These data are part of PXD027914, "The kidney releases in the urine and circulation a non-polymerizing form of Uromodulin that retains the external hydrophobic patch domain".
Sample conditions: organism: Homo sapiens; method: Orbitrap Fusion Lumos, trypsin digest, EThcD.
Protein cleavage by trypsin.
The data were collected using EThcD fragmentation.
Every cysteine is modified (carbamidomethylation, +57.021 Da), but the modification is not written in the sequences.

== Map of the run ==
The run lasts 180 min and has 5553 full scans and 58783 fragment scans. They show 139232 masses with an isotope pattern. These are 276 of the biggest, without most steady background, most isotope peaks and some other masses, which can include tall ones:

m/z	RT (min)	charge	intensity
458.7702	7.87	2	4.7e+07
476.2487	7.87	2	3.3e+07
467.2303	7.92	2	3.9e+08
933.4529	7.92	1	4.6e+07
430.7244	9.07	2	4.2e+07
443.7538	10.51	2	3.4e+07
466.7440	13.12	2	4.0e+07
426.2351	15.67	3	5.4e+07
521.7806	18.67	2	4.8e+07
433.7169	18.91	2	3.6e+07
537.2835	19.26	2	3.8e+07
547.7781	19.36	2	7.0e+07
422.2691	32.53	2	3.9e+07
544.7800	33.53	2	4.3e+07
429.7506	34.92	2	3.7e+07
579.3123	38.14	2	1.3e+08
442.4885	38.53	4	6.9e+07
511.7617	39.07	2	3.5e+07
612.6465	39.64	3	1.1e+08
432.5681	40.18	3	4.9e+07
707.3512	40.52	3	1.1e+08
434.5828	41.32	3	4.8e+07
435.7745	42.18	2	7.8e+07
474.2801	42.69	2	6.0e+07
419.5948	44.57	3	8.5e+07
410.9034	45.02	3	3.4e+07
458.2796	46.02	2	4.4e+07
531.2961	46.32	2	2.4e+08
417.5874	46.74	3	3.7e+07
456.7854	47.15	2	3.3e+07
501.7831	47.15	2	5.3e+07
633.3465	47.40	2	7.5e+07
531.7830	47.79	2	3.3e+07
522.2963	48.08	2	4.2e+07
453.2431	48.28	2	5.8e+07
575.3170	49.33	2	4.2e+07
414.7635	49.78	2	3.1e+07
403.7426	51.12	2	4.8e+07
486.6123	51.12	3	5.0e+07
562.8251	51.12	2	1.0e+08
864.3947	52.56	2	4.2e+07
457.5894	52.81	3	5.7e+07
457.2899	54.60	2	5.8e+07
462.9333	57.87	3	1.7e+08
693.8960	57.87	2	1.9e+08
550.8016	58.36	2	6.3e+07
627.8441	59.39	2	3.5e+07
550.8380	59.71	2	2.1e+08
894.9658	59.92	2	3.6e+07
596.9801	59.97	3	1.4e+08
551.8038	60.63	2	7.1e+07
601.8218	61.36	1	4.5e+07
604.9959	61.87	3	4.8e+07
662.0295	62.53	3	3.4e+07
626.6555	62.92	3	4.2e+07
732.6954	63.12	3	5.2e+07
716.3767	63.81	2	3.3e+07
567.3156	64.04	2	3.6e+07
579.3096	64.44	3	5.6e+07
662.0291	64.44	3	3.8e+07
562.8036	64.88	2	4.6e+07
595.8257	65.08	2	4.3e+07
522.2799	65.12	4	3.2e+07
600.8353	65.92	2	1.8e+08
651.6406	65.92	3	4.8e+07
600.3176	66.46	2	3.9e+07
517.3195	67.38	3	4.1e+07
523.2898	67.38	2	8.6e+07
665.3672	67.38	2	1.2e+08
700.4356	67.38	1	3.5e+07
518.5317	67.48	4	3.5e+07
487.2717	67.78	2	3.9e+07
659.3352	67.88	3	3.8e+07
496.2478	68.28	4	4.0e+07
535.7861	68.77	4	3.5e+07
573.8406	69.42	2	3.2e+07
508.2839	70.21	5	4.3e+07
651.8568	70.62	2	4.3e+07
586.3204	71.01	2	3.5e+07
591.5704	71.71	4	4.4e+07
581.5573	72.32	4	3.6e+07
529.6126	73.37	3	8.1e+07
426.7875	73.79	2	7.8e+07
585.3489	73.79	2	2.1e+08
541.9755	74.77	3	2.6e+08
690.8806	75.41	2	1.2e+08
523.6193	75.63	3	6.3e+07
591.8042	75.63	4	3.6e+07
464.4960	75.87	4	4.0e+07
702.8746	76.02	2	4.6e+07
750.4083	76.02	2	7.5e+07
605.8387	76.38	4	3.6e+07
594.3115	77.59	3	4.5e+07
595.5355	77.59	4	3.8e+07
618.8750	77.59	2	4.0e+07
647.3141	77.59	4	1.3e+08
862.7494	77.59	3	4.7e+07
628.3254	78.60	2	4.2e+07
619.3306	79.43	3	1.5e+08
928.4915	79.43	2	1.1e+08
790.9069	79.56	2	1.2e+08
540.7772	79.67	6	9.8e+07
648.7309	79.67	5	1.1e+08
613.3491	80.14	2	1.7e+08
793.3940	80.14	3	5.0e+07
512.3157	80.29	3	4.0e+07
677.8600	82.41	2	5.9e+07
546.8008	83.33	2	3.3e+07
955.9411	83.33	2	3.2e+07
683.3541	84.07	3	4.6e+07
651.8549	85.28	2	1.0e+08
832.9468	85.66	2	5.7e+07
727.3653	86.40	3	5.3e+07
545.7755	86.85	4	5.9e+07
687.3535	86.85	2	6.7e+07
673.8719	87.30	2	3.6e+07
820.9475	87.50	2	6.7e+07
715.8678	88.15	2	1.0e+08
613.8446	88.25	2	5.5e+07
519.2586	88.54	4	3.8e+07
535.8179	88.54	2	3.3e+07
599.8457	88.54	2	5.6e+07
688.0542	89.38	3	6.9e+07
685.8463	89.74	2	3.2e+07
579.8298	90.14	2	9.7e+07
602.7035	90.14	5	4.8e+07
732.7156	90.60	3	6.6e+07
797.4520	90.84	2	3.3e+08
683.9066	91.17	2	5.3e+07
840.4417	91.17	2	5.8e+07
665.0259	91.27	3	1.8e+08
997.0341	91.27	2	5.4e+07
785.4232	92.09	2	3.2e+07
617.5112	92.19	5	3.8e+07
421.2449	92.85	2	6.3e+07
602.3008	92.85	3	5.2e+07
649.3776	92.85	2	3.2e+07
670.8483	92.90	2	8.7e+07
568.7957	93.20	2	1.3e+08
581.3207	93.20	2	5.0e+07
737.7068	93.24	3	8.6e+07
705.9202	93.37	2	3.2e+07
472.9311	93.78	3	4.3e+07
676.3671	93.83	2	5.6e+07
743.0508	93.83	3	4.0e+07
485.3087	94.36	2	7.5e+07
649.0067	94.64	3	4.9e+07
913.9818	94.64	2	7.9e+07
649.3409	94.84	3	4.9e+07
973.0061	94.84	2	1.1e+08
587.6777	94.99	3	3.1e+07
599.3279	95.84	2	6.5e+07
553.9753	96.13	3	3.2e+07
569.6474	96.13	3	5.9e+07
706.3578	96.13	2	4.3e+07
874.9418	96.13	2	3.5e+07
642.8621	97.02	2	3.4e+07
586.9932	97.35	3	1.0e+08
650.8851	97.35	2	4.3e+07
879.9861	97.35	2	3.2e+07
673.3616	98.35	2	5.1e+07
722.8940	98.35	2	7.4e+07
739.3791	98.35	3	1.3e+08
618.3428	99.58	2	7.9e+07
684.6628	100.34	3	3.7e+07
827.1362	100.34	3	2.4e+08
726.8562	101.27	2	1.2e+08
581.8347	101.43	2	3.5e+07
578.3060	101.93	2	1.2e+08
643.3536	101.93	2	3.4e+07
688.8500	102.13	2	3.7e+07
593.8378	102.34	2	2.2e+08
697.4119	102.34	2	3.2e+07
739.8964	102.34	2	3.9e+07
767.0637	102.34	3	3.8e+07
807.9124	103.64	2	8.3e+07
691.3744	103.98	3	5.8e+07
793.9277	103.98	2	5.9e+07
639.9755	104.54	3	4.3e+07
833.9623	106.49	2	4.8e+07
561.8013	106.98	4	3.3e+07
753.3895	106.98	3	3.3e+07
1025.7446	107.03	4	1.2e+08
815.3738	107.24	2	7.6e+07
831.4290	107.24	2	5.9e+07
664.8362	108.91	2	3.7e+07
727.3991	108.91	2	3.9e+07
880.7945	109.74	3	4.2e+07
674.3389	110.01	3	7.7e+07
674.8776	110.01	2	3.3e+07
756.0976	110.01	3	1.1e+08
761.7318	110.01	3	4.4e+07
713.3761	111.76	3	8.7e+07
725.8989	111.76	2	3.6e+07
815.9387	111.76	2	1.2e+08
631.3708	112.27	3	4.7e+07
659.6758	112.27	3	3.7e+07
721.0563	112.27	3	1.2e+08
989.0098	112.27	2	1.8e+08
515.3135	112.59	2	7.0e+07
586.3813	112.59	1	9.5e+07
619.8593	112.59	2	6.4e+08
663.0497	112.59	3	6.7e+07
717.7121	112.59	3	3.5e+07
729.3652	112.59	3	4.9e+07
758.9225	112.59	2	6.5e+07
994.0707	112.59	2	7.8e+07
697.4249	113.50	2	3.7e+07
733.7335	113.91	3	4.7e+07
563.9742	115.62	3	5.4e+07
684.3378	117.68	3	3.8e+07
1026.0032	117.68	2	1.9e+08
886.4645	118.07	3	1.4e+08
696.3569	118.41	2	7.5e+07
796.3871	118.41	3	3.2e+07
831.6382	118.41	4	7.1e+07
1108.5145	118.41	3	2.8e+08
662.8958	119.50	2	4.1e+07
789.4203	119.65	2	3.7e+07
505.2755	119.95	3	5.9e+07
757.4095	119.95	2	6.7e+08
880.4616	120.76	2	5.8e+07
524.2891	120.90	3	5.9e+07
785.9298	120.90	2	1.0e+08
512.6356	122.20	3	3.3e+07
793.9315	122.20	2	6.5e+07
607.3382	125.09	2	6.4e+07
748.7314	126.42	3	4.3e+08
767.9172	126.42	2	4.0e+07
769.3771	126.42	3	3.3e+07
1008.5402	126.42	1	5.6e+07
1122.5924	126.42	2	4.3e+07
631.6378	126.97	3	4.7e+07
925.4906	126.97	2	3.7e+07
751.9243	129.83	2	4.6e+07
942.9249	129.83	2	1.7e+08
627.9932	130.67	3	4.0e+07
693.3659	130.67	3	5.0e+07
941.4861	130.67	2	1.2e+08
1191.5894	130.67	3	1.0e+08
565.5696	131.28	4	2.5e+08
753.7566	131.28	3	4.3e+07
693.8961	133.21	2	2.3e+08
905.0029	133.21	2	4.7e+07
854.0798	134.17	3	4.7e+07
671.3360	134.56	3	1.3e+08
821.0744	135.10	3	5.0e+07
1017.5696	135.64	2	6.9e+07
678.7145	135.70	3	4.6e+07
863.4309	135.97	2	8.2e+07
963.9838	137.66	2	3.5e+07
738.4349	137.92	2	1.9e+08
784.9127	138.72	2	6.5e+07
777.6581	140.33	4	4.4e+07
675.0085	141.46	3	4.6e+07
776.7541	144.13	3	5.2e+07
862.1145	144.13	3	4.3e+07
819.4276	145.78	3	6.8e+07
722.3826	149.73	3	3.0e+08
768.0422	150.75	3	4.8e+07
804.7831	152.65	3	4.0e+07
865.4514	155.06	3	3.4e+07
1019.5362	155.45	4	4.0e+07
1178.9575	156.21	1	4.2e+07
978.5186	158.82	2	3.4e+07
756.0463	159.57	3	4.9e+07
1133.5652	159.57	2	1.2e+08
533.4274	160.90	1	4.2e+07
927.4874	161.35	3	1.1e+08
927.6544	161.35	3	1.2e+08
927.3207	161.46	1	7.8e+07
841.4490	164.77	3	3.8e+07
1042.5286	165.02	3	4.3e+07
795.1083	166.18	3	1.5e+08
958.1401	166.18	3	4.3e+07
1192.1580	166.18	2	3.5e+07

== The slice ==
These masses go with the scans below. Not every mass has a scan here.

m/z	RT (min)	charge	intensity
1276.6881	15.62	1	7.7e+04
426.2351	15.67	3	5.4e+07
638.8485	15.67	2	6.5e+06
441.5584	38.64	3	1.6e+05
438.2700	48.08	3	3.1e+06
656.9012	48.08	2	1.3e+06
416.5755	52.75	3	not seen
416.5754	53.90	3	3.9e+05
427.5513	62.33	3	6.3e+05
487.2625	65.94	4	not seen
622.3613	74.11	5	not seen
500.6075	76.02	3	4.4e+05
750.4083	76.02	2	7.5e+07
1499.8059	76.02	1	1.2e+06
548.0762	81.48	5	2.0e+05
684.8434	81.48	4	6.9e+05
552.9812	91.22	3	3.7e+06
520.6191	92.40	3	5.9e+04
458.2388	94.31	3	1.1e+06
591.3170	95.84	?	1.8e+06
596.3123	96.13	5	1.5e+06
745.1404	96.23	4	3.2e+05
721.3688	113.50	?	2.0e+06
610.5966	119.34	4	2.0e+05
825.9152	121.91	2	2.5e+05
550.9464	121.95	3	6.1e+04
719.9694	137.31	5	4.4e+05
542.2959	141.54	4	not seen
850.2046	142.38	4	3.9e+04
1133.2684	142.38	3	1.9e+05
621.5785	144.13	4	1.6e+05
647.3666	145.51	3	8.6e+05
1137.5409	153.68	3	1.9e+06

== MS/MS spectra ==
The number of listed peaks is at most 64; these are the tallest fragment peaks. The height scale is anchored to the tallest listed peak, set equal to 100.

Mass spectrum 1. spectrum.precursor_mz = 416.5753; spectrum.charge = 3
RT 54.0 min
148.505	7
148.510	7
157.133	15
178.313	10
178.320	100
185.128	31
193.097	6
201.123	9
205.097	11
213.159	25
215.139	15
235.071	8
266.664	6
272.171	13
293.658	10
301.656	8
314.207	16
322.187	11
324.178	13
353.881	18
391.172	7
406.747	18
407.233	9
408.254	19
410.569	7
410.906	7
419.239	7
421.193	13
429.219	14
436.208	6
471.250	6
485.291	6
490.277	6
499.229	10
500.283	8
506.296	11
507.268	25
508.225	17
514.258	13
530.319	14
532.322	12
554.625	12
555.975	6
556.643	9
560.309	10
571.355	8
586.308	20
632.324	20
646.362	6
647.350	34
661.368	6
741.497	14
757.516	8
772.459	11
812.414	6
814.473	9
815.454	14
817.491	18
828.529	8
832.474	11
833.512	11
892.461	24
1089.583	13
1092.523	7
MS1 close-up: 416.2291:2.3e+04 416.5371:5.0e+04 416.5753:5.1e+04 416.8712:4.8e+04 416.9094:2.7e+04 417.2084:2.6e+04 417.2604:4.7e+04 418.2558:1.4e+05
Annotation:
- y7, 757.516
- z7, 741.497
- z8, 828.529
- c3, 421.193
- c4, 508.225
- c8, 892.461
- b8-H2O^2, 429.219
- p-H2O^3, 410.569
- p-H2O^3+i, 410.906
Top hit: HEHSALLSLLK, probable, 90%

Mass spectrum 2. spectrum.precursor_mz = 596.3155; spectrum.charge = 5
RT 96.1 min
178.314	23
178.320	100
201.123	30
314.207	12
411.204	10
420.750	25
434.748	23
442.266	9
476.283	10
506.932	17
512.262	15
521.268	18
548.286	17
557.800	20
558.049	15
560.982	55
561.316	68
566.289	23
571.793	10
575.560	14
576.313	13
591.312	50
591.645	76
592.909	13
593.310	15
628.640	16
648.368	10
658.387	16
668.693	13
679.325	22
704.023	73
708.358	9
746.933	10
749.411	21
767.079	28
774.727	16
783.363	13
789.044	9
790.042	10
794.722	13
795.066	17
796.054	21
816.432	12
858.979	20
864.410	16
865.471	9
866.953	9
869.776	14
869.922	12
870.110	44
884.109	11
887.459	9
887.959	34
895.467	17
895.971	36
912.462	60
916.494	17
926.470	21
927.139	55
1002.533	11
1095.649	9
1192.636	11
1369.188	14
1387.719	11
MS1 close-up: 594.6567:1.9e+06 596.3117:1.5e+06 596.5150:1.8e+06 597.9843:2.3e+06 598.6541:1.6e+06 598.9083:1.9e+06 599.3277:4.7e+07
Annotation:
- y4, 548.286
- y5, 679.325
- y7^2, 411.204
- y19^3, 704.023
- z17^3, 628.640
- z25^3, 926.470
- b8^2, 434.748
- b22^3, 767.079
- c6, 658.387
- c10, 1095.649
- c13^2, 746.933
- c15^2, 858.979
- c16^2, 916.494
- c18^2, 1002.533
- c18^3, 668.693
- c23^3, 816.432
- c24^3, 869.776
- c25^3, 912.462
- p-NH3^5, 592.909
- LKAE internal, 442.266
Top hit: ALKAEQNLPIFIHSHDTAGLAAMCQLK, secure, 99%

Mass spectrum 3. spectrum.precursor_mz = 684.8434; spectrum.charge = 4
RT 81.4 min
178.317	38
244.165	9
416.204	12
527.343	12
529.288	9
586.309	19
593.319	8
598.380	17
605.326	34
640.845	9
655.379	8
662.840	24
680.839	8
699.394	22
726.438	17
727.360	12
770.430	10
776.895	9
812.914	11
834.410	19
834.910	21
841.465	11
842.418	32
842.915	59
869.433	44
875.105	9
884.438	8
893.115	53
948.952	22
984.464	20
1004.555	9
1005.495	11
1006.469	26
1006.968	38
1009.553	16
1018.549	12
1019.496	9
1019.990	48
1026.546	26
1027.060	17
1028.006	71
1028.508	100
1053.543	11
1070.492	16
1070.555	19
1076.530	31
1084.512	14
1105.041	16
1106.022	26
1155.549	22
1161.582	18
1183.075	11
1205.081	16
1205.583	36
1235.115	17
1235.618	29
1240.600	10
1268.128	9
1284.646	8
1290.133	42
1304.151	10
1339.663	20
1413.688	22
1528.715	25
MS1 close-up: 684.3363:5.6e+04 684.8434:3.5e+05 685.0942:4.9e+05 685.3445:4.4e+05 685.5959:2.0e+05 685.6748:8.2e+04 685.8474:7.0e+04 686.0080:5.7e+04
Annotation:
- y15^2, 842.418
- y18^2, 1028.006
- z5, 527.343
- z6, 598.380
- z7, 726.438
- z8, 841.465
- z11^2, 605.326
- z12^2, 662.840
- z13^2, 727.360
- z14^2, 776.895
- z17^2, 984.464
- z18^2, 1019.990
- z19^2, 1076.530
- z20^2, 1105.041
- z21^2, 1161.582
- z22^2, 1235.115
- z23^3, 869.433
- c3, 416.204
- c4, 529.288
- c5, 586.309
- c6, 699.394
- c7, 770.430
- c9, 1070.555
- c11, 1284.646
- c12, 1413.688
- c13, 1528.715
- c14^2, 842.915
- c16^2, 948.952
- c17^2, 1006.469
- c18^2, 1070.492
- c19^2, 1106.022
- c20^2, 1155.549
- c21^2, 1205.081
- c22^2, 1240.600
- c23^2, 1290.133
- c17^2+i, 1006.968
- y18^2+i, 1028.508
- c21^2+i, 1205.583
- z22^2+i, 1235.618
Top hit: NHFLGIAYHDVEDRDPDQAVVAVR, secure, 99%

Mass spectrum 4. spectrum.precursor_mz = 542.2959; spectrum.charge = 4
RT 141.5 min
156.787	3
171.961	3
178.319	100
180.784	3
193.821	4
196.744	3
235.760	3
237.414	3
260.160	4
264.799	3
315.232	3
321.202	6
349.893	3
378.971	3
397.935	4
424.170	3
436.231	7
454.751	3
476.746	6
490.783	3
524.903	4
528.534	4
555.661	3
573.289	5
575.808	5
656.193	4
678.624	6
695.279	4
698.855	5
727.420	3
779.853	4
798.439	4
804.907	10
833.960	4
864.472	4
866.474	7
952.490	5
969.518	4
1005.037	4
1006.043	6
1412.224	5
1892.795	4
Annotation:
- z7, 727.420
- z8, 864.472
- z15^2, 866.474
- c2, 321.202
- c3, 436.231
- c4, 573.289
- c13^2, 833.960
- c16^2, 969.518
- c17^2, 1005.037
- b16-NH3^2, 952.490
Top hit: RFDHFLQQLTHLIDGVAR, favoured, 80%; alternatively RFDHFLQQITHLIDGVAR, outside chance, 10%
Mass alone cannot separate the I and L versions.

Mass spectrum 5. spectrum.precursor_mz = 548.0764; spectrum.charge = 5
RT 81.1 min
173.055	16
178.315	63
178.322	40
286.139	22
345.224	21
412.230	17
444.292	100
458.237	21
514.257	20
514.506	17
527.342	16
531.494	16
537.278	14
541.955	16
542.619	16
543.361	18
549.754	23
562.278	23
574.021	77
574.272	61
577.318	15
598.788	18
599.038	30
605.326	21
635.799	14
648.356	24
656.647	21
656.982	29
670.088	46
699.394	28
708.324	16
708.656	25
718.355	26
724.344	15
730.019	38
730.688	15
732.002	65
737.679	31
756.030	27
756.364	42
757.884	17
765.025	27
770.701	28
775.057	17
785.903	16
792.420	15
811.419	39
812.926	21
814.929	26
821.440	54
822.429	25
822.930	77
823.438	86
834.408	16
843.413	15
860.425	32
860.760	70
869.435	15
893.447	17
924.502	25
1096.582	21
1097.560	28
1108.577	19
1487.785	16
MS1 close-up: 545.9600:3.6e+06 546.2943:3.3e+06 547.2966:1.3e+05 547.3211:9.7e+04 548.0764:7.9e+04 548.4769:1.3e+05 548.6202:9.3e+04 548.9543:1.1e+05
The same neutral mass as scan 3, in a different charge state and at about the same time. Recurring here: that scan's c6, z5, z11^2 and z23^3.
Annotation:
- y3, 345.224
- y4, 444.292
- y5, 543.361
- z5, 527.342
- z11^2, 605.326
- z17^3, 656.647
- z23^3, 869.435
- b18^3, 708.324
- b19^3, 732.002
- b20^3, 765.025
- c6, 699.394
- c14^3, 562.278
- c19^3, 737.679
- c20^3, 770.701
- c23^3, 860.425
- z17^3+i, 656.982
- b18^3+i, 708.656
- c23^3+i, 860.760
Top hit: NHFLGIAYHDVEDRDPDQAVVAVR, probable, 90%

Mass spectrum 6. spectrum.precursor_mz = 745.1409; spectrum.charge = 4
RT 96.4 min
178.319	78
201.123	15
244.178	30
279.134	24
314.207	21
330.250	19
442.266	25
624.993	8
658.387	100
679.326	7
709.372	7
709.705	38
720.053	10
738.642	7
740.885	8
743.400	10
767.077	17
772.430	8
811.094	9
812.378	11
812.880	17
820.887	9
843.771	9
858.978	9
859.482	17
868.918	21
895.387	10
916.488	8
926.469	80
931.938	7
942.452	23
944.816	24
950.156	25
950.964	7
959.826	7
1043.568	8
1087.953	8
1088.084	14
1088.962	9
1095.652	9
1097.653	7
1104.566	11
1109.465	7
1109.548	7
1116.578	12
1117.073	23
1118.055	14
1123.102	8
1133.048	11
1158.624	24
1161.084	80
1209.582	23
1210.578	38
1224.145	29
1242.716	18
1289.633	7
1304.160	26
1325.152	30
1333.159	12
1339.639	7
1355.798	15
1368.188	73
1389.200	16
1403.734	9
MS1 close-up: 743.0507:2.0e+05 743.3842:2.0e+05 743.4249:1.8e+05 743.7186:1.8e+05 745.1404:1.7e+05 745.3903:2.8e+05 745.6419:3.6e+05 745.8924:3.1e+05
Same neutral mass as scan 2, at another charge and at about the same time. The peaks in common include that scan's b22^3, c6, c10, c15^2, c16^2, y5 and z25^3.
Annotation:
- y5, 679.326
- y24^2, 1333.159
- z2, 244.178
- z15^2, 812.378
- z16^2, 868.918
- z17^2, 942.452
- z21^2, 1161.084
- z23^2, 1289.633
- z24^2, 1325.152
- z25^2, 1389.200
- z25^3, 926.469
- b21^3, 743.400
- b22^3, 767.077
- c3, 330.250
- c6, 658.387
- c7, 772.430
- c10, 1095.652
- c11, 1242.716
- c12, 1355.798
- c15^2, 858.978
- c16^2, 916.488
- c21^2, 1123.102
- c22^2, 1158.624
- c23^2, 1224.145
- c24^2, 1304.160
- c25^2, 1368.188
- c26^3, 950.156
- p-NH3^4, 740.885
- LKAE internal, 442.266
- z15^2+i, 812.880
- c15^2+i, 859.482
Top hit: ALKAEQNLPIFIHSHDTAGLAAMCQLK, secure, 99%

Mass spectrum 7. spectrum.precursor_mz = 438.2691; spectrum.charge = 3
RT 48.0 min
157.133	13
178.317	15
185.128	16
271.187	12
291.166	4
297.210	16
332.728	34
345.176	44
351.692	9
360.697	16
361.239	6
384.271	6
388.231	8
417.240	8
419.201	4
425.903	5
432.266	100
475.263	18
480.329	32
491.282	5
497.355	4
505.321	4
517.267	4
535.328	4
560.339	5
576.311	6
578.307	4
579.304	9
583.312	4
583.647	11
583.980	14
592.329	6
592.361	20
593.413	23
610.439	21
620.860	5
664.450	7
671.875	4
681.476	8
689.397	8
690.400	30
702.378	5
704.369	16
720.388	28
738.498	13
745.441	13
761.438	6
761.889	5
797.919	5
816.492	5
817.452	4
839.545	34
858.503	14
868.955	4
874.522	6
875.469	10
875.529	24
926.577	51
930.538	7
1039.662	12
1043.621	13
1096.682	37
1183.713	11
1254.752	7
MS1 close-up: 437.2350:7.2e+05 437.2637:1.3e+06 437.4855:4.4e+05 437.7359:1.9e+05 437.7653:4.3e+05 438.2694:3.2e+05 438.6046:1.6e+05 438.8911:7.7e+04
Annotation:
- y3, 291.166
- y5, 491.282
- y6, 592.329
- y8, 720.388
- y8^2, 360.697
- y9^2, 417.240
- z4, 388.231
- z5, 475.263
- z6, 576.311
- z8, 704.369
- z9, 817.452
- z10, 930.538
- z11, 1043.621
- b4, 480.329
- b5, 593.413
- b5^2, 297.210
- b6, 664.450
- b6^2, 332.728
- b7^2, 361.239
- c2, 271.187
- c3, 384.271
- c4, 497.355
- c5, 610.439
- c6, 681.476
- c7, 738.498
- c8, 839.545
- c9, 926.577
- c10, 1039.662
- c11, 1096.682
- c12, 1183.713
- c12^2, 592.361
- y8-H2O, 702.378
- y8-H2O^2, 351.692
- p-H2O^3, 432.266
- IA-CO internal, 157.133
- IA internal, 185.128
- SLGS internal, 345.176
Top hit: RPLIIAGTSLGSK, secure, 99%

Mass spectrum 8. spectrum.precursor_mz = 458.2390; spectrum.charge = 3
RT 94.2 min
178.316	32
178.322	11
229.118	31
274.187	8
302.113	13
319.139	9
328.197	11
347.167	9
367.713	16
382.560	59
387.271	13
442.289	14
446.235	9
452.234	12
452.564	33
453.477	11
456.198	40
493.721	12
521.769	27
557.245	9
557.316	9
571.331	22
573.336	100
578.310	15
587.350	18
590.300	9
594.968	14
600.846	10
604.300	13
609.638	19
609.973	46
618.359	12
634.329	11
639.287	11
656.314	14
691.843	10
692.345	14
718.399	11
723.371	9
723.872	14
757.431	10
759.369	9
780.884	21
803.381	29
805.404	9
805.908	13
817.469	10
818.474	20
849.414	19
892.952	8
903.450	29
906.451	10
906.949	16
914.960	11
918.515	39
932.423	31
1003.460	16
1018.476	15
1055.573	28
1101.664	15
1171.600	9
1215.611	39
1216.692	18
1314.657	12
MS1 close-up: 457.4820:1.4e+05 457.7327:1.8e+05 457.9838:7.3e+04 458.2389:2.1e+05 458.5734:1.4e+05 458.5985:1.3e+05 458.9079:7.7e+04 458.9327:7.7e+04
Annotation:
- y2, 274.187
- y3, 387.271
- y5, 587.350
- y6^2, 367.713
- z4, 442.289
- z5, 571.331
- z6, 718.399
- z7, 817.469
- z8, 918.515
- z9, 1055.573
- b2, 302.113
- b5, 639.287
- b8^2, 493.721
- c2, 319.139
- c3, 456.198
- c4, 557.245
- c5, 656.314
- c6, 803.381
- c7, 932.423
- c8, 1003.460
- c10, 1215.611
- z7+H, 818.474
- p-H2O^3, 452.234
- p-NH3^3, 452.564
Top hit: WDHTVFEALVR, secure, 99%

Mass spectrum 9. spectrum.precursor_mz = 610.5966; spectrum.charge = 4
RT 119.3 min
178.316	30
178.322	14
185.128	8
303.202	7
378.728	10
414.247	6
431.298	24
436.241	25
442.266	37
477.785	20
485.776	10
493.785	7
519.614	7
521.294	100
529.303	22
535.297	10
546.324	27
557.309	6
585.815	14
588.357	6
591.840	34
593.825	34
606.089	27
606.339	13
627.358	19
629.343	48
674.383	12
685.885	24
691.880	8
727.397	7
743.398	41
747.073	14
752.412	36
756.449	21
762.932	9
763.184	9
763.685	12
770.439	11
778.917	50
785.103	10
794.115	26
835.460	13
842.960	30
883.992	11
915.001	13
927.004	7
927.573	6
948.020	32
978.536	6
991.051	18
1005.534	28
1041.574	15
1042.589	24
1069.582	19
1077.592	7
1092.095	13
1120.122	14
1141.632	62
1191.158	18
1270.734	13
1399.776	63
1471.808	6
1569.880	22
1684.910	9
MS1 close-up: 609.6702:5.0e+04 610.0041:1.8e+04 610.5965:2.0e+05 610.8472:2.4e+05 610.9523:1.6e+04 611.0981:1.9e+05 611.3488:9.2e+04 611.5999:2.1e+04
Annotation:
- y9^2, 493.785
- y11^2, 593.825
- y12^2, 629.343
- y13^2, 685.885
- y14^2, 743.398
- y15^2, 778.917
- y15^3, 519.614
- y16^2, 835.460
- y16^3, 557.309
- y20^2, 1077.592
- y21^3, 752.412
- z5, 588.357
- z7, 756.449
- z7^2, 378.728
- z8^2, 436.241
- z9^2, 485.776
- z10, 1041.574
- z10^2, 521.294
- z11^2, 585.815
- z17^2, 883.992
- z18^2, 948.020
- z19^2, 1005.534
- z21^3, 747.073
- b2, 185.128
- b5, 529.303
- b7, 770.439
- b8^2, 442.266
- b9^2, 477.785
- b10, 1069.582
- b10^2, 535.297
- b11^2, 591.840
- b12^2, 627.358
- b13^2, 691.880
- b14^2, 727.397
- c3, 303.202
- c4, 431.298
- c5, 546.324
- c6, 674.383
- c12, 1270.734
- c13, 1399.776
- c15, 1569.880
- c16, 1684.910
- c16^2, 842.960
- c18^2, 927.004
- c19^2, 991.051
- c21^2, 1092.095
- c22^2, 1141.632
- z10+H, 1042.589
- p-H2O^4, 606.089
- p-NH3^4, 606.339
Top hit: AITKDQLIADLAEAVDAPKTTVR, uncertain, 45%; alternatively ALTKDQLIADLAEAVDAPKTTVR, uncertain, 45%
Mass alone cannot separate the I and L versions.

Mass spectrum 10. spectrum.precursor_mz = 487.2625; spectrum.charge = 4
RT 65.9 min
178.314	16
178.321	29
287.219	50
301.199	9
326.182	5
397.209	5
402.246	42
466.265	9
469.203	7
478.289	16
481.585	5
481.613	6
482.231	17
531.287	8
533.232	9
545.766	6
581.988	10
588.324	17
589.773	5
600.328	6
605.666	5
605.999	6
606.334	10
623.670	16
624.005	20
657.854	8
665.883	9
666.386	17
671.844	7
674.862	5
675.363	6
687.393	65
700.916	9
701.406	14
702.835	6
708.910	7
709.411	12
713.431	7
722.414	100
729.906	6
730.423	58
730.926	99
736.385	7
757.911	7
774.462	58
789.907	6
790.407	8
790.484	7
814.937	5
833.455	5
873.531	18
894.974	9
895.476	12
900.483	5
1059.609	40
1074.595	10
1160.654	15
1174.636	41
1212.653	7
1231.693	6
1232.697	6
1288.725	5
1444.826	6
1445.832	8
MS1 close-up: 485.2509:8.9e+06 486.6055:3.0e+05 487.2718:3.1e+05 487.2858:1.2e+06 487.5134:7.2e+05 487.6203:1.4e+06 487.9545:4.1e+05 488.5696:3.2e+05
Annotation:
- y15^3, 581.988
- y16^3, 605.666
- z6, 736.385
- z11^2, 657.854
- z13^2, 757.911
- z14^2, 814.937
- z16^3, 600.328
- c8, 833.455
- c10, 1074.595
- c11^2, 606.334
- c12^2, 674.862
- c14^2, 789.907
- c16^2, 894.974
- y10-NH3, 1212.653
- y16^3+i, 605.999
- c12^2+i, 675.363
- c14^2+i, 790.407
- c16^2+i, 895.476
Top hit: MAVNLSTVQLHHTELPR, probable, 90%

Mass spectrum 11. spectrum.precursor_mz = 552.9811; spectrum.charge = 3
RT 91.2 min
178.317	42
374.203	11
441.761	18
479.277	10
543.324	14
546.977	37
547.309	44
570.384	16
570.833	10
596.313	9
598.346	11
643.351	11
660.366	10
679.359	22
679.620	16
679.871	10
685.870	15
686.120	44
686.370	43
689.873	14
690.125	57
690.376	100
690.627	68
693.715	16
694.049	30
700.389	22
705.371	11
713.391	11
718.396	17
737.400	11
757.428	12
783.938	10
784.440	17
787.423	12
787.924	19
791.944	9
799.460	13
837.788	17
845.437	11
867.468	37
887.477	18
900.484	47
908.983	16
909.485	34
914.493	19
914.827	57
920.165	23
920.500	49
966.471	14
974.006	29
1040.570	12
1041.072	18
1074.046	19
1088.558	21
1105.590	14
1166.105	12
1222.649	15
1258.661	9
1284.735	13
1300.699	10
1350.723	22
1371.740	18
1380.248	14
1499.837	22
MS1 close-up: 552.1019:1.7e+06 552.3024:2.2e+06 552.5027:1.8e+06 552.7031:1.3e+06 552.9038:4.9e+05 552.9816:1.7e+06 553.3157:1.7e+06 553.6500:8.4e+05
Annotation:
- z5, 570.384
- z13, 1284.735
- z14^2, 700.389
- c3, 374.203
- c11, 1088.558
- c13, 1258.661
- c14, 1371.740
- c15, 1499.837
- p-H2O^3, 546.977
- p-NH3^3, 547.309
Top hit: QLDELSGGAISAVLKR, uncertain, 45%; alternatively QLDELSGGALSAVLKR, uncertain, 45%
Mass alone cannot separate the I and L versions.

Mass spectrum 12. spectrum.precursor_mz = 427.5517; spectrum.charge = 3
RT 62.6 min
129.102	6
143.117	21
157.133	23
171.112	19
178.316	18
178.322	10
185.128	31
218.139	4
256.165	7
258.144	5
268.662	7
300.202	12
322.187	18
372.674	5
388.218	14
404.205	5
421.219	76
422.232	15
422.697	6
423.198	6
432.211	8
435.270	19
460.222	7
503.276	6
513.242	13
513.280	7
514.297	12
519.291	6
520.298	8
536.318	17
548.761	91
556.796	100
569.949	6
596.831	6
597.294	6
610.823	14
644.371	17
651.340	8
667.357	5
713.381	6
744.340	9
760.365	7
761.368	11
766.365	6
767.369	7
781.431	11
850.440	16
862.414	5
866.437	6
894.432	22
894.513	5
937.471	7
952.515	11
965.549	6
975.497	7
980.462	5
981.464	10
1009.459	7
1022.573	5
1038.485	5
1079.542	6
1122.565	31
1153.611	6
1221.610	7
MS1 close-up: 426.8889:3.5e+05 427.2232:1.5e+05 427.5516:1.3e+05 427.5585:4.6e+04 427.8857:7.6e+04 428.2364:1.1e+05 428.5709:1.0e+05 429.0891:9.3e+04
Annotation:
- y8^2, 513.242
- y9^2, 548.761
- z3, 432.211
- z7, 894.432
- z8, 1009.459
- z10^2, 597.294
- b2, 185.128
- b3, 256.165
- c4, 388.218
- c7, 713.381
- c8, 850.440
- c9, 937.471
- a2, 157.133
Top hit: ALADDPLHSWR, secure, 99%

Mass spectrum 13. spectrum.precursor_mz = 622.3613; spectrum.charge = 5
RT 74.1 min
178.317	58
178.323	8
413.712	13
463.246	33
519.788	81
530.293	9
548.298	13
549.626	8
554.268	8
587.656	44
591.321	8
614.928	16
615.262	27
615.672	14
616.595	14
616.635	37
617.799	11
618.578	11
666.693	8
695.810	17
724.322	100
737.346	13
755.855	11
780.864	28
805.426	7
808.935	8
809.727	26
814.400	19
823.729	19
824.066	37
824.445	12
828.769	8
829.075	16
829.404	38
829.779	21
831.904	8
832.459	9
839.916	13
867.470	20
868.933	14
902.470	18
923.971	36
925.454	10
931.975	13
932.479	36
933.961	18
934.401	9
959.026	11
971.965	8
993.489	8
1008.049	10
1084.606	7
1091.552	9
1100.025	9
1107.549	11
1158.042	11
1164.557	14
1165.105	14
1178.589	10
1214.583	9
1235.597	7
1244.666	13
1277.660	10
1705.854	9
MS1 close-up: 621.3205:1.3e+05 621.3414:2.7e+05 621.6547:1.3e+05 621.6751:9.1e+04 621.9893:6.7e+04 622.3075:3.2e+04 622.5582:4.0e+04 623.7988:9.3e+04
Annotation: no assignments
Top hit: not identified

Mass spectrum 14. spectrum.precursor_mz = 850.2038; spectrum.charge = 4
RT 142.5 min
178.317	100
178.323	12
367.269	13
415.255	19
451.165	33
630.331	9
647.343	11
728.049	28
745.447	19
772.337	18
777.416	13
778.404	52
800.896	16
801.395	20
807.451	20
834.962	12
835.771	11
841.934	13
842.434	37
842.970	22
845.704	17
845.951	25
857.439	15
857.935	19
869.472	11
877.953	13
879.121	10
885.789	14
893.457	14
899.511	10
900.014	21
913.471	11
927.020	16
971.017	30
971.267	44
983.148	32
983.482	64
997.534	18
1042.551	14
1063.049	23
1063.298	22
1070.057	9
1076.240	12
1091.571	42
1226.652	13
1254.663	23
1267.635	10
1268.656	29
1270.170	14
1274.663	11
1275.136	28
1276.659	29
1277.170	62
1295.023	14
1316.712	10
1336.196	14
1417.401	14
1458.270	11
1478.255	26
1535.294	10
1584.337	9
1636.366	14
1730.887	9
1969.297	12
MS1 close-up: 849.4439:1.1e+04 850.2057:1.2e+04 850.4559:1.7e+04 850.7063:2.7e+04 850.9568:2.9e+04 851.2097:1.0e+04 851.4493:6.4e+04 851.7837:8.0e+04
Annotation:
- y7, 745.447
- y16^2, 807.451
- y17^2, 842.970
- y18^2, 899.511
- z17^2, 834.962
- z19^2, 927.020
- z29^2, 1458.270
- c17, 1730.887
- c21^2, 1042.551
- c25^2, 1226.652
- c26^2, 1270.170
- c30^2, 1478.255
- c32^2, 1584.337
- z13+H, 1316.712
- p-H2O^4, 845.704
- p-NH3^4, 845.951
- TIVT internal, 415.255
Top hit: VGVPNMYGLVQGEANAIAPGKAPLSSMSPTIVTK, probable, 90%

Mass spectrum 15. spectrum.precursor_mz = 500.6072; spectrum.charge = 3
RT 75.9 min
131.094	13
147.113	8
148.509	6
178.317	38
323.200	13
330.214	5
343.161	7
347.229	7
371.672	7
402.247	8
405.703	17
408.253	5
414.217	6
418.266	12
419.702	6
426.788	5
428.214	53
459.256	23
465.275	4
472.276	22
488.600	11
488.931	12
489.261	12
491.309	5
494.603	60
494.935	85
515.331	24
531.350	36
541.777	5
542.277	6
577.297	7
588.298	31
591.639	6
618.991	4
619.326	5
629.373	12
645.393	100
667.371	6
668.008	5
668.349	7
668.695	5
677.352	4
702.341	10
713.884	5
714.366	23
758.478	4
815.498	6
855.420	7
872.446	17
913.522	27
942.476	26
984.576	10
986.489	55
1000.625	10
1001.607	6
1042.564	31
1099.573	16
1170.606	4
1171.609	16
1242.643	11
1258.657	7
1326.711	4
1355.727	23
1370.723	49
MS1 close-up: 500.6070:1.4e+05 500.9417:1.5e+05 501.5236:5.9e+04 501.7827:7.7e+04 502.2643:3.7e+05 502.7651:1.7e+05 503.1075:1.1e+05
Annotation:
- y1, 147.113
- y3, 347.229
- y4, 418.266
- y5, 531.350
- y6, 645.393
- y6^2, 323.200
- y7, 758.478
- y8, 815.498
- y8^2, 408.253
- y9^2, 465.275
- y12, 1258.657
- z1, 131.094
- z4, 402.247
- z5, 515.331
- z6, 629.373
- z9, 913.522
- z10, 1042.564
- z11, 1171.609
- z12, 1242.643
- z13, 1355.727
- b8, 855.420
- c3, 330.214
- c4, 459.256
- c5, 588.298
- c6, 702.341
- c8, 872.446
- c9, 986.489
- c10, 1099.573
- c11, 1170.606
- c13, 1370.723
- p-H2O^3, 494.603
- p-NH3^3, 494.935
Top hit: QLAEENGINLASIK, secure, 99%

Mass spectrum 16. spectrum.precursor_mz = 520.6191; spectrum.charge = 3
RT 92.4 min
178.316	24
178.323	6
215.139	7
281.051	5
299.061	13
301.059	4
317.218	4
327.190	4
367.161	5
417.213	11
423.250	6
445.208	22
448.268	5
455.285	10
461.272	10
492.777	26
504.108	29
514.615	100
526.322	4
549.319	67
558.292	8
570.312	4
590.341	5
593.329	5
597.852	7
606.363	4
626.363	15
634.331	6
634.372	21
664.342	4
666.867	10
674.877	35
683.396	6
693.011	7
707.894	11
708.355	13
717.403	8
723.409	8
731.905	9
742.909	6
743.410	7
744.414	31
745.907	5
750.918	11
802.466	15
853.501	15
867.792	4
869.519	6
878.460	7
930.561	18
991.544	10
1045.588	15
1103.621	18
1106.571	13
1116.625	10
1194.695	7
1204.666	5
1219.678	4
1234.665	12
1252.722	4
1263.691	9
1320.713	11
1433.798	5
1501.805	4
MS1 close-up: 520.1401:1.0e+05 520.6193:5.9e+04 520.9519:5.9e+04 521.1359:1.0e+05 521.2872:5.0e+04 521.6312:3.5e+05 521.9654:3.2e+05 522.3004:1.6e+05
Annotation:
- y8, 869.519
- y9^2, 492.777
- y10^2, 549.319
- y12^2, 634.372
- y12^3, 423.250
- z3, 327.190
- z4, 455.285
- z5, 570.312
- z6, 683.396
- z8, 853.501
- z11, 1194.695
- z11^2, 597.852
- z12^2, 626.363
- z13^2, 707.894
- c3, 367.161
- c5, 593.329
- c6, 708.355
- c8, 878.460
- c9, 991.544
- c10, 1106.571
- c11, 1234.665
- c13^2, 744.414
- z12+H, 1252.722
- b4-H2O, 445.208
- b5-H2O, 558.292
- p-H2O^3, 514.615
Top hit: EYGLIDAVIDKRPA, secure, 99%

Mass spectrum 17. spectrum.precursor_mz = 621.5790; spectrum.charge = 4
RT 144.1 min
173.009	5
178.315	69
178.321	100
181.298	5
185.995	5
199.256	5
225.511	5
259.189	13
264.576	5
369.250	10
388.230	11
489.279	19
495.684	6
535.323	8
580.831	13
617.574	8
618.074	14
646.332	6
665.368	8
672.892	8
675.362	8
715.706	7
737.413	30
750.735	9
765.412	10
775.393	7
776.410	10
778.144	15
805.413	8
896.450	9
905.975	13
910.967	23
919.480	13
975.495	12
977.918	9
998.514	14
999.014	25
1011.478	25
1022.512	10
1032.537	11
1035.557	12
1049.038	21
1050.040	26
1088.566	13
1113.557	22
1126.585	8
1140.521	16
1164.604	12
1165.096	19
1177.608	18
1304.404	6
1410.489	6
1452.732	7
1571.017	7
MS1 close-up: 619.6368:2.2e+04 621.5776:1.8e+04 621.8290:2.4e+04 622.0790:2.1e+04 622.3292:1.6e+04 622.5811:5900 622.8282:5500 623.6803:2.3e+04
Annotation:
- z2, 259.189
- z3, 388.230
- z4, 489.279
- z5, 675.362
- z9^2, 580.831
- z11^2, 672.892
- z12^2, 737.413
- z15^2, 910.967
- z16^2, 975.495
- z18^2, 1088.566
- c5, 535.323
- c7, 765.412
- c8, 896.450
- c9, 1011.478
- c10, 1140.521
- c13, 1452.732
- c17^2, 998.514
- c18^2, 1049.038
- c19^2, 1113.557
- c20^2, 1177.608
- c17^2+i, 999.014
Top hit: FSGLIETMDEAIKFPIWTEKK, secure, 99%

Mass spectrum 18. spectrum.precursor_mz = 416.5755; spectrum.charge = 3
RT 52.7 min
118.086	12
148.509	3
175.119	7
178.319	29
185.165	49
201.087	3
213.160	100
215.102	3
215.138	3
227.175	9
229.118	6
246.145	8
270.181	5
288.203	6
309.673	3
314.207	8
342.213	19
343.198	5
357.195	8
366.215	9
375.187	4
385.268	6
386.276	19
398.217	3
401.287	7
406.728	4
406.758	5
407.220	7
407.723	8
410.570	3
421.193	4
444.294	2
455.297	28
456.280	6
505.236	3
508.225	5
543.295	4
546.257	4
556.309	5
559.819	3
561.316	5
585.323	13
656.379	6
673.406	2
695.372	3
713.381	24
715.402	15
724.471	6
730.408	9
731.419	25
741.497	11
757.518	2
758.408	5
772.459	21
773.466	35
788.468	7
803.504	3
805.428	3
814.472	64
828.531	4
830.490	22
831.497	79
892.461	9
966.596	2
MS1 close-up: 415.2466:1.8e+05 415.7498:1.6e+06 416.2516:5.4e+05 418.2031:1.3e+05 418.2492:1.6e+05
Same precursor as scan 1. Recurring here: that scan's c3, c4, c8, y7, z7 and z8.
Annotation:
- y7, 757.518
- z4, 444.294
- z7, 741.497
- z8, 828.531
- c3, 421.193
- c4, 508.225
- c7, 805.428
- c8, 892.461
- c10^2, 559.819
- z9+H, 966.596
- p-H2O^3, 410.570
Top hit: HEHSALLSLLK, probable, 90%

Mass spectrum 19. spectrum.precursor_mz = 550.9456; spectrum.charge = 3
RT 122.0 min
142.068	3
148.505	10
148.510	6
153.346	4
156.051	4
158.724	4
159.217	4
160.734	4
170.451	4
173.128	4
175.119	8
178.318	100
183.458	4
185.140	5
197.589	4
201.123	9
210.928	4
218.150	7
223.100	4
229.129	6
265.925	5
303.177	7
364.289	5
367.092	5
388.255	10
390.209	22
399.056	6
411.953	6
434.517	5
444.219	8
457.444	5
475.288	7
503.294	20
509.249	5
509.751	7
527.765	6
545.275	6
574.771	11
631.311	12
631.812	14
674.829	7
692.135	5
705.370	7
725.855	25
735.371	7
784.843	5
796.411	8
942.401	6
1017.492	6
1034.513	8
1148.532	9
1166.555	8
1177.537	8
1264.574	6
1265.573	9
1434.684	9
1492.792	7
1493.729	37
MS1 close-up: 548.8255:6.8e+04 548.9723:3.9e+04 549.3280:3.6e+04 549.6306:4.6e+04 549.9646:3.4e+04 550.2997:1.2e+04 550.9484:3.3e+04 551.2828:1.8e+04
Annotation:
- y1, 175.119
- y2, 303.177
- y3, 390.209
- y4, 503.294
- y6, 705.370
- y13^2, 725.855
- z10, 1177.537
- z11, 1264.574
- z13, 1434.684
- b2, 201.123
- b10, 1017.492
- b11, 1148.532
- c2, 218.150
- c4, 388.255
- c5, 475.288
- c7, 735.371
- c10, 1034.513
- c14, 1493.729
- a2, 173.128
- z11+i, 1265.573
Top hit: TVLGSMELDAMLSQR, secure, 99%

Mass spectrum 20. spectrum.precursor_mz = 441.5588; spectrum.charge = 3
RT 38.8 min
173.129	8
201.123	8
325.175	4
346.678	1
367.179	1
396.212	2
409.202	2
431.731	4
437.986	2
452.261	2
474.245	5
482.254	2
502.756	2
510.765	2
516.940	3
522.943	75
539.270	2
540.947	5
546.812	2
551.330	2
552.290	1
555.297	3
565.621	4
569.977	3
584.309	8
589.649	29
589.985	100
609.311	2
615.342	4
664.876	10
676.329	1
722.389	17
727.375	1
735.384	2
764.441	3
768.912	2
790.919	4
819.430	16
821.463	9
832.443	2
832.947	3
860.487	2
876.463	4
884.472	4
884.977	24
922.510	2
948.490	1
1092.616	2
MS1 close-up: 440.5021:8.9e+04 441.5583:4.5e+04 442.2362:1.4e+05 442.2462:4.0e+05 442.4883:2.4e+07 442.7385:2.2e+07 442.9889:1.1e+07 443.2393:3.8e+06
Annotation:
- y8^2, 431.731
- y9^2, 482.254
- z7^2, 367.179
- z9^2, 474.245
Top hit: MLDTLSLATDSR, probable, 90%

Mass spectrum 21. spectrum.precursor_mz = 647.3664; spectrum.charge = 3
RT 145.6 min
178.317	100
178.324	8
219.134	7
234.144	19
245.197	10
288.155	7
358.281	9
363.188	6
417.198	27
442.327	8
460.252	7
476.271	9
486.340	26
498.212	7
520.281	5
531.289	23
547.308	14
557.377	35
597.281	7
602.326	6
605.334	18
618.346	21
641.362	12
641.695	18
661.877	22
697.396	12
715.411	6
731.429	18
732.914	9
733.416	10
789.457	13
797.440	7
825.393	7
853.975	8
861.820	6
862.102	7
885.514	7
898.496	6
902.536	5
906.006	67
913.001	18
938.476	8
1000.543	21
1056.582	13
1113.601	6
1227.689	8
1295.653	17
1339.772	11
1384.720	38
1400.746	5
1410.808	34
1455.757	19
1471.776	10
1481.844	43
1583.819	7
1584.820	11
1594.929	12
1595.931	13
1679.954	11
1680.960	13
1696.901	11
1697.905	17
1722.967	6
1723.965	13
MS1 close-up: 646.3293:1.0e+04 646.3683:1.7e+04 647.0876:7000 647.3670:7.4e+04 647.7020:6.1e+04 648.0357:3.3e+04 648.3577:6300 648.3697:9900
Annotation:
- y2, 234.144
- y3, 363.188
- y4, 476.271
- y5, 547.308
- y6, 618.346
- y7, 731.429
- y13, 1400.746
- y14, 1471.776
- z4, 460.252
- z5, 531.289
- z6, 602.326
- z7, 715.411
- z9, 885.514
- z10, 1000.543
- z13, 1384.720
- z14, 1455.757
- z15, 1583.819
- z16, 1696.901
- z17^2, 913.001
- b9^2, 520.281
- b11^2, 605.334
- b12^2, 661.877
- b13^2, 697.396
- b14^2, 732.914
- b15^2, 789.457
- b16^2, 853.975
- c2, 245.197
- c3, 358.281
- c4, 486.340
- c5, 557.377
- c9, 1056.582
- c10, 1113.601
- c12, 1339.772
- c13, 1410.808
- c14, 1481.844
- c15, 1594.929
- c16, 1723.965
- c17^2, 906.006
- z2+H, 219.134
- z15+H, 1584.820
- z16+H, 1697.905
- c16-H, 1722.967
- p-H2O^3, 641.362
- p-NH3^3, 641.695
- b14^2+i, 733.416
- c15+i, 1595.931
Top hit: VKLQATPWDGILAALESK, secure, 99%

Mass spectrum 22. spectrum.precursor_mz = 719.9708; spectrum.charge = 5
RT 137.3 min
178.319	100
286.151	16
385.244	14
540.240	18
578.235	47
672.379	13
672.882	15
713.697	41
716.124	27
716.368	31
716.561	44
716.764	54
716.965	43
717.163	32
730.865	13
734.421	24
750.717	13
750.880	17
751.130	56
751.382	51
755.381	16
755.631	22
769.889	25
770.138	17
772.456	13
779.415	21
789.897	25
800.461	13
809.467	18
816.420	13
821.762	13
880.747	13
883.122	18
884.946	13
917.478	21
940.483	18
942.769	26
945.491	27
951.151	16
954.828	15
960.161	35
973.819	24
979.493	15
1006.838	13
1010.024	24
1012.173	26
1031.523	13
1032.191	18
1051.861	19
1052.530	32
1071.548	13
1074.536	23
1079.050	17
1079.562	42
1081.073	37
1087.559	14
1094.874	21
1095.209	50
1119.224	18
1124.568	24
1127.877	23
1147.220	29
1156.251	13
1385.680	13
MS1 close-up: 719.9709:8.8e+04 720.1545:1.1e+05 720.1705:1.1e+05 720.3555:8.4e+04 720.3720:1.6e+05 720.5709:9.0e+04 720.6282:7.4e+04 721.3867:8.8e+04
Annotation:
- z18^2, 1010.024
- z27^3, 973.819
- z31^3, 1124.568
- c7, 779.415
- c15^2, 789.897
- c29^3, 1051.861
- c30^3, 1094.874
- c32^3, 1156.251
- p-H2O^5, 716.368
- p-NH3^5, 716.561
- p-NH3^5+i, 716.764
- p-NH3^5+2i, 716.965
- p-NH3^5+3i, 717.163
- c30^3+i, 1095.209
Top hit: AHQPINTDGSINLEAWLDHAVSVDPALDREALK, uncertain, 60%

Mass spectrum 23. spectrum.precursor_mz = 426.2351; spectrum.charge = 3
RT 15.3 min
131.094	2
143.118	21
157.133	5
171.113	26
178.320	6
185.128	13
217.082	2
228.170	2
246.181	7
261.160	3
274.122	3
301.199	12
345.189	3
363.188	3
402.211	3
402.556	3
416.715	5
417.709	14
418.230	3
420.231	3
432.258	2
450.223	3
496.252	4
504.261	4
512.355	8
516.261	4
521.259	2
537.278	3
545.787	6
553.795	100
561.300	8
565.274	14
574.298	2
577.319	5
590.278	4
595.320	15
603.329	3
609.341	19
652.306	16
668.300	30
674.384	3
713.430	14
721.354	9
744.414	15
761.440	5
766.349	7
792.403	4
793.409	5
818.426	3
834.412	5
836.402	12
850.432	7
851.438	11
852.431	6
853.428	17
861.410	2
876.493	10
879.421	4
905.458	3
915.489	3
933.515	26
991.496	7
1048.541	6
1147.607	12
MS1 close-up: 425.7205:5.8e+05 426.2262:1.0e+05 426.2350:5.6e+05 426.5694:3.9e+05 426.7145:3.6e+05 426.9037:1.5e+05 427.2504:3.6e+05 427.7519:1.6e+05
Annotation:
- y2, 246.181
- y4, 418.230
- y8, 879.421
- y9^2, 504.261
- y10^2, 553.795
- y11^2, 603.329
- y11^3, 402.556
- z1, 131.094
- z3, 345.189
- z4, 402.211
- z5, 565.274
- z6, 652.306
- z7, 766.349
- z9, 991.496
- z9^2, 496.252
- z10^2, 545.787
- z11^2, 595.320
- b2, 171.113
- b10^2, 516.261
- c5, 512.355
- c7, 713.430
- c8, 876.493
- c9, 933.515
- c10, 1048.541
- c11, 1147.607
- y2-H2O, 228.170
- y8-H2O, 861.410
- a2, 143.118
- p-H2O^3, 420.231
Top hit: AVVKPNSYGDVK, secure, 99%

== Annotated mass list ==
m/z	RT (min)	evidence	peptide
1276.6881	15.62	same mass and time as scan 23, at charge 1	AVVKPNSYGDVK
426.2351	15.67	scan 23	AVVKPNSYGDVK
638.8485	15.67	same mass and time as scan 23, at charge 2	AVVKPNSYGDVK
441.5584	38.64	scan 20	MLDTLSLATDSR
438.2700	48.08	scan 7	RPLIIAGTSLGSK
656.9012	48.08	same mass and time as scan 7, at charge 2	RPLIIAGTSLGSK
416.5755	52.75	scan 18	HEHSALLSLLK
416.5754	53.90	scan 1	HEHSALLSLLK
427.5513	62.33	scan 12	ALADDPLHSWR
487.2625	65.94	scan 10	MAVNLSTVQLHHTELPR
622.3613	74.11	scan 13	no label
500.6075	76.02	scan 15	QLAEENGINLASIK
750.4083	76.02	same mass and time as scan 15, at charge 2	QLAEENGINLASIK
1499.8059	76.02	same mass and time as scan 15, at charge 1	QLAEENGINLASIK
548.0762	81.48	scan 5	NHFLGIAYHDVEDRDPDQAVVAVR
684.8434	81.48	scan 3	NHFLGIAYHDVEDRDPDQAVVAVR
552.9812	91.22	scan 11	QLDELSGGAISAVLKR (I or L uncertain)
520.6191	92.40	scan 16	EYGLIDAVIDKRPA
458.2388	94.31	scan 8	WDHTVFEALVR
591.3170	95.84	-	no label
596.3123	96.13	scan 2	ALKAEQNLPIFIHSHDTAGLAAMCQLK
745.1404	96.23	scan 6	ALKAEQNLPIFIHSHDTAGLAAMCQLK
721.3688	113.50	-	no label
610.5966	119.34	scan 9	AITKDQLIADLAEAVDAPKTTVR (I or L uncertain)
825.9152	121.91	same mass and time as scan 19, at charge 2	TVLGSMELDAMLSQR
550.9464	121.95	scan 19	TVLGSMELDAMLSQR
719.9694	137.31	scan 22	AHQPINTDGSINLEAWLDHAVSVDPALDREALK (uncertain)
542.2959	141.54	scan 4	RFDHFLQQLTHLIDGVAR (I or L uncertain)
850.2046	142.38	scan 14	VGVPNMYGLVQGEANAIAPGKAPLSSMSPTIVTK
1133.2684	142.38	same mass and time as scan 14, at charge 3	VGVPNMYGLVQGEANAIAPGKAPLSSMSPTIVTK
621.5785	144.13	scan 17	FSGLIETMDEAIKFPIWTEKK
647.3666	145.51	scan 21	VKLQATPWDGILAALESK
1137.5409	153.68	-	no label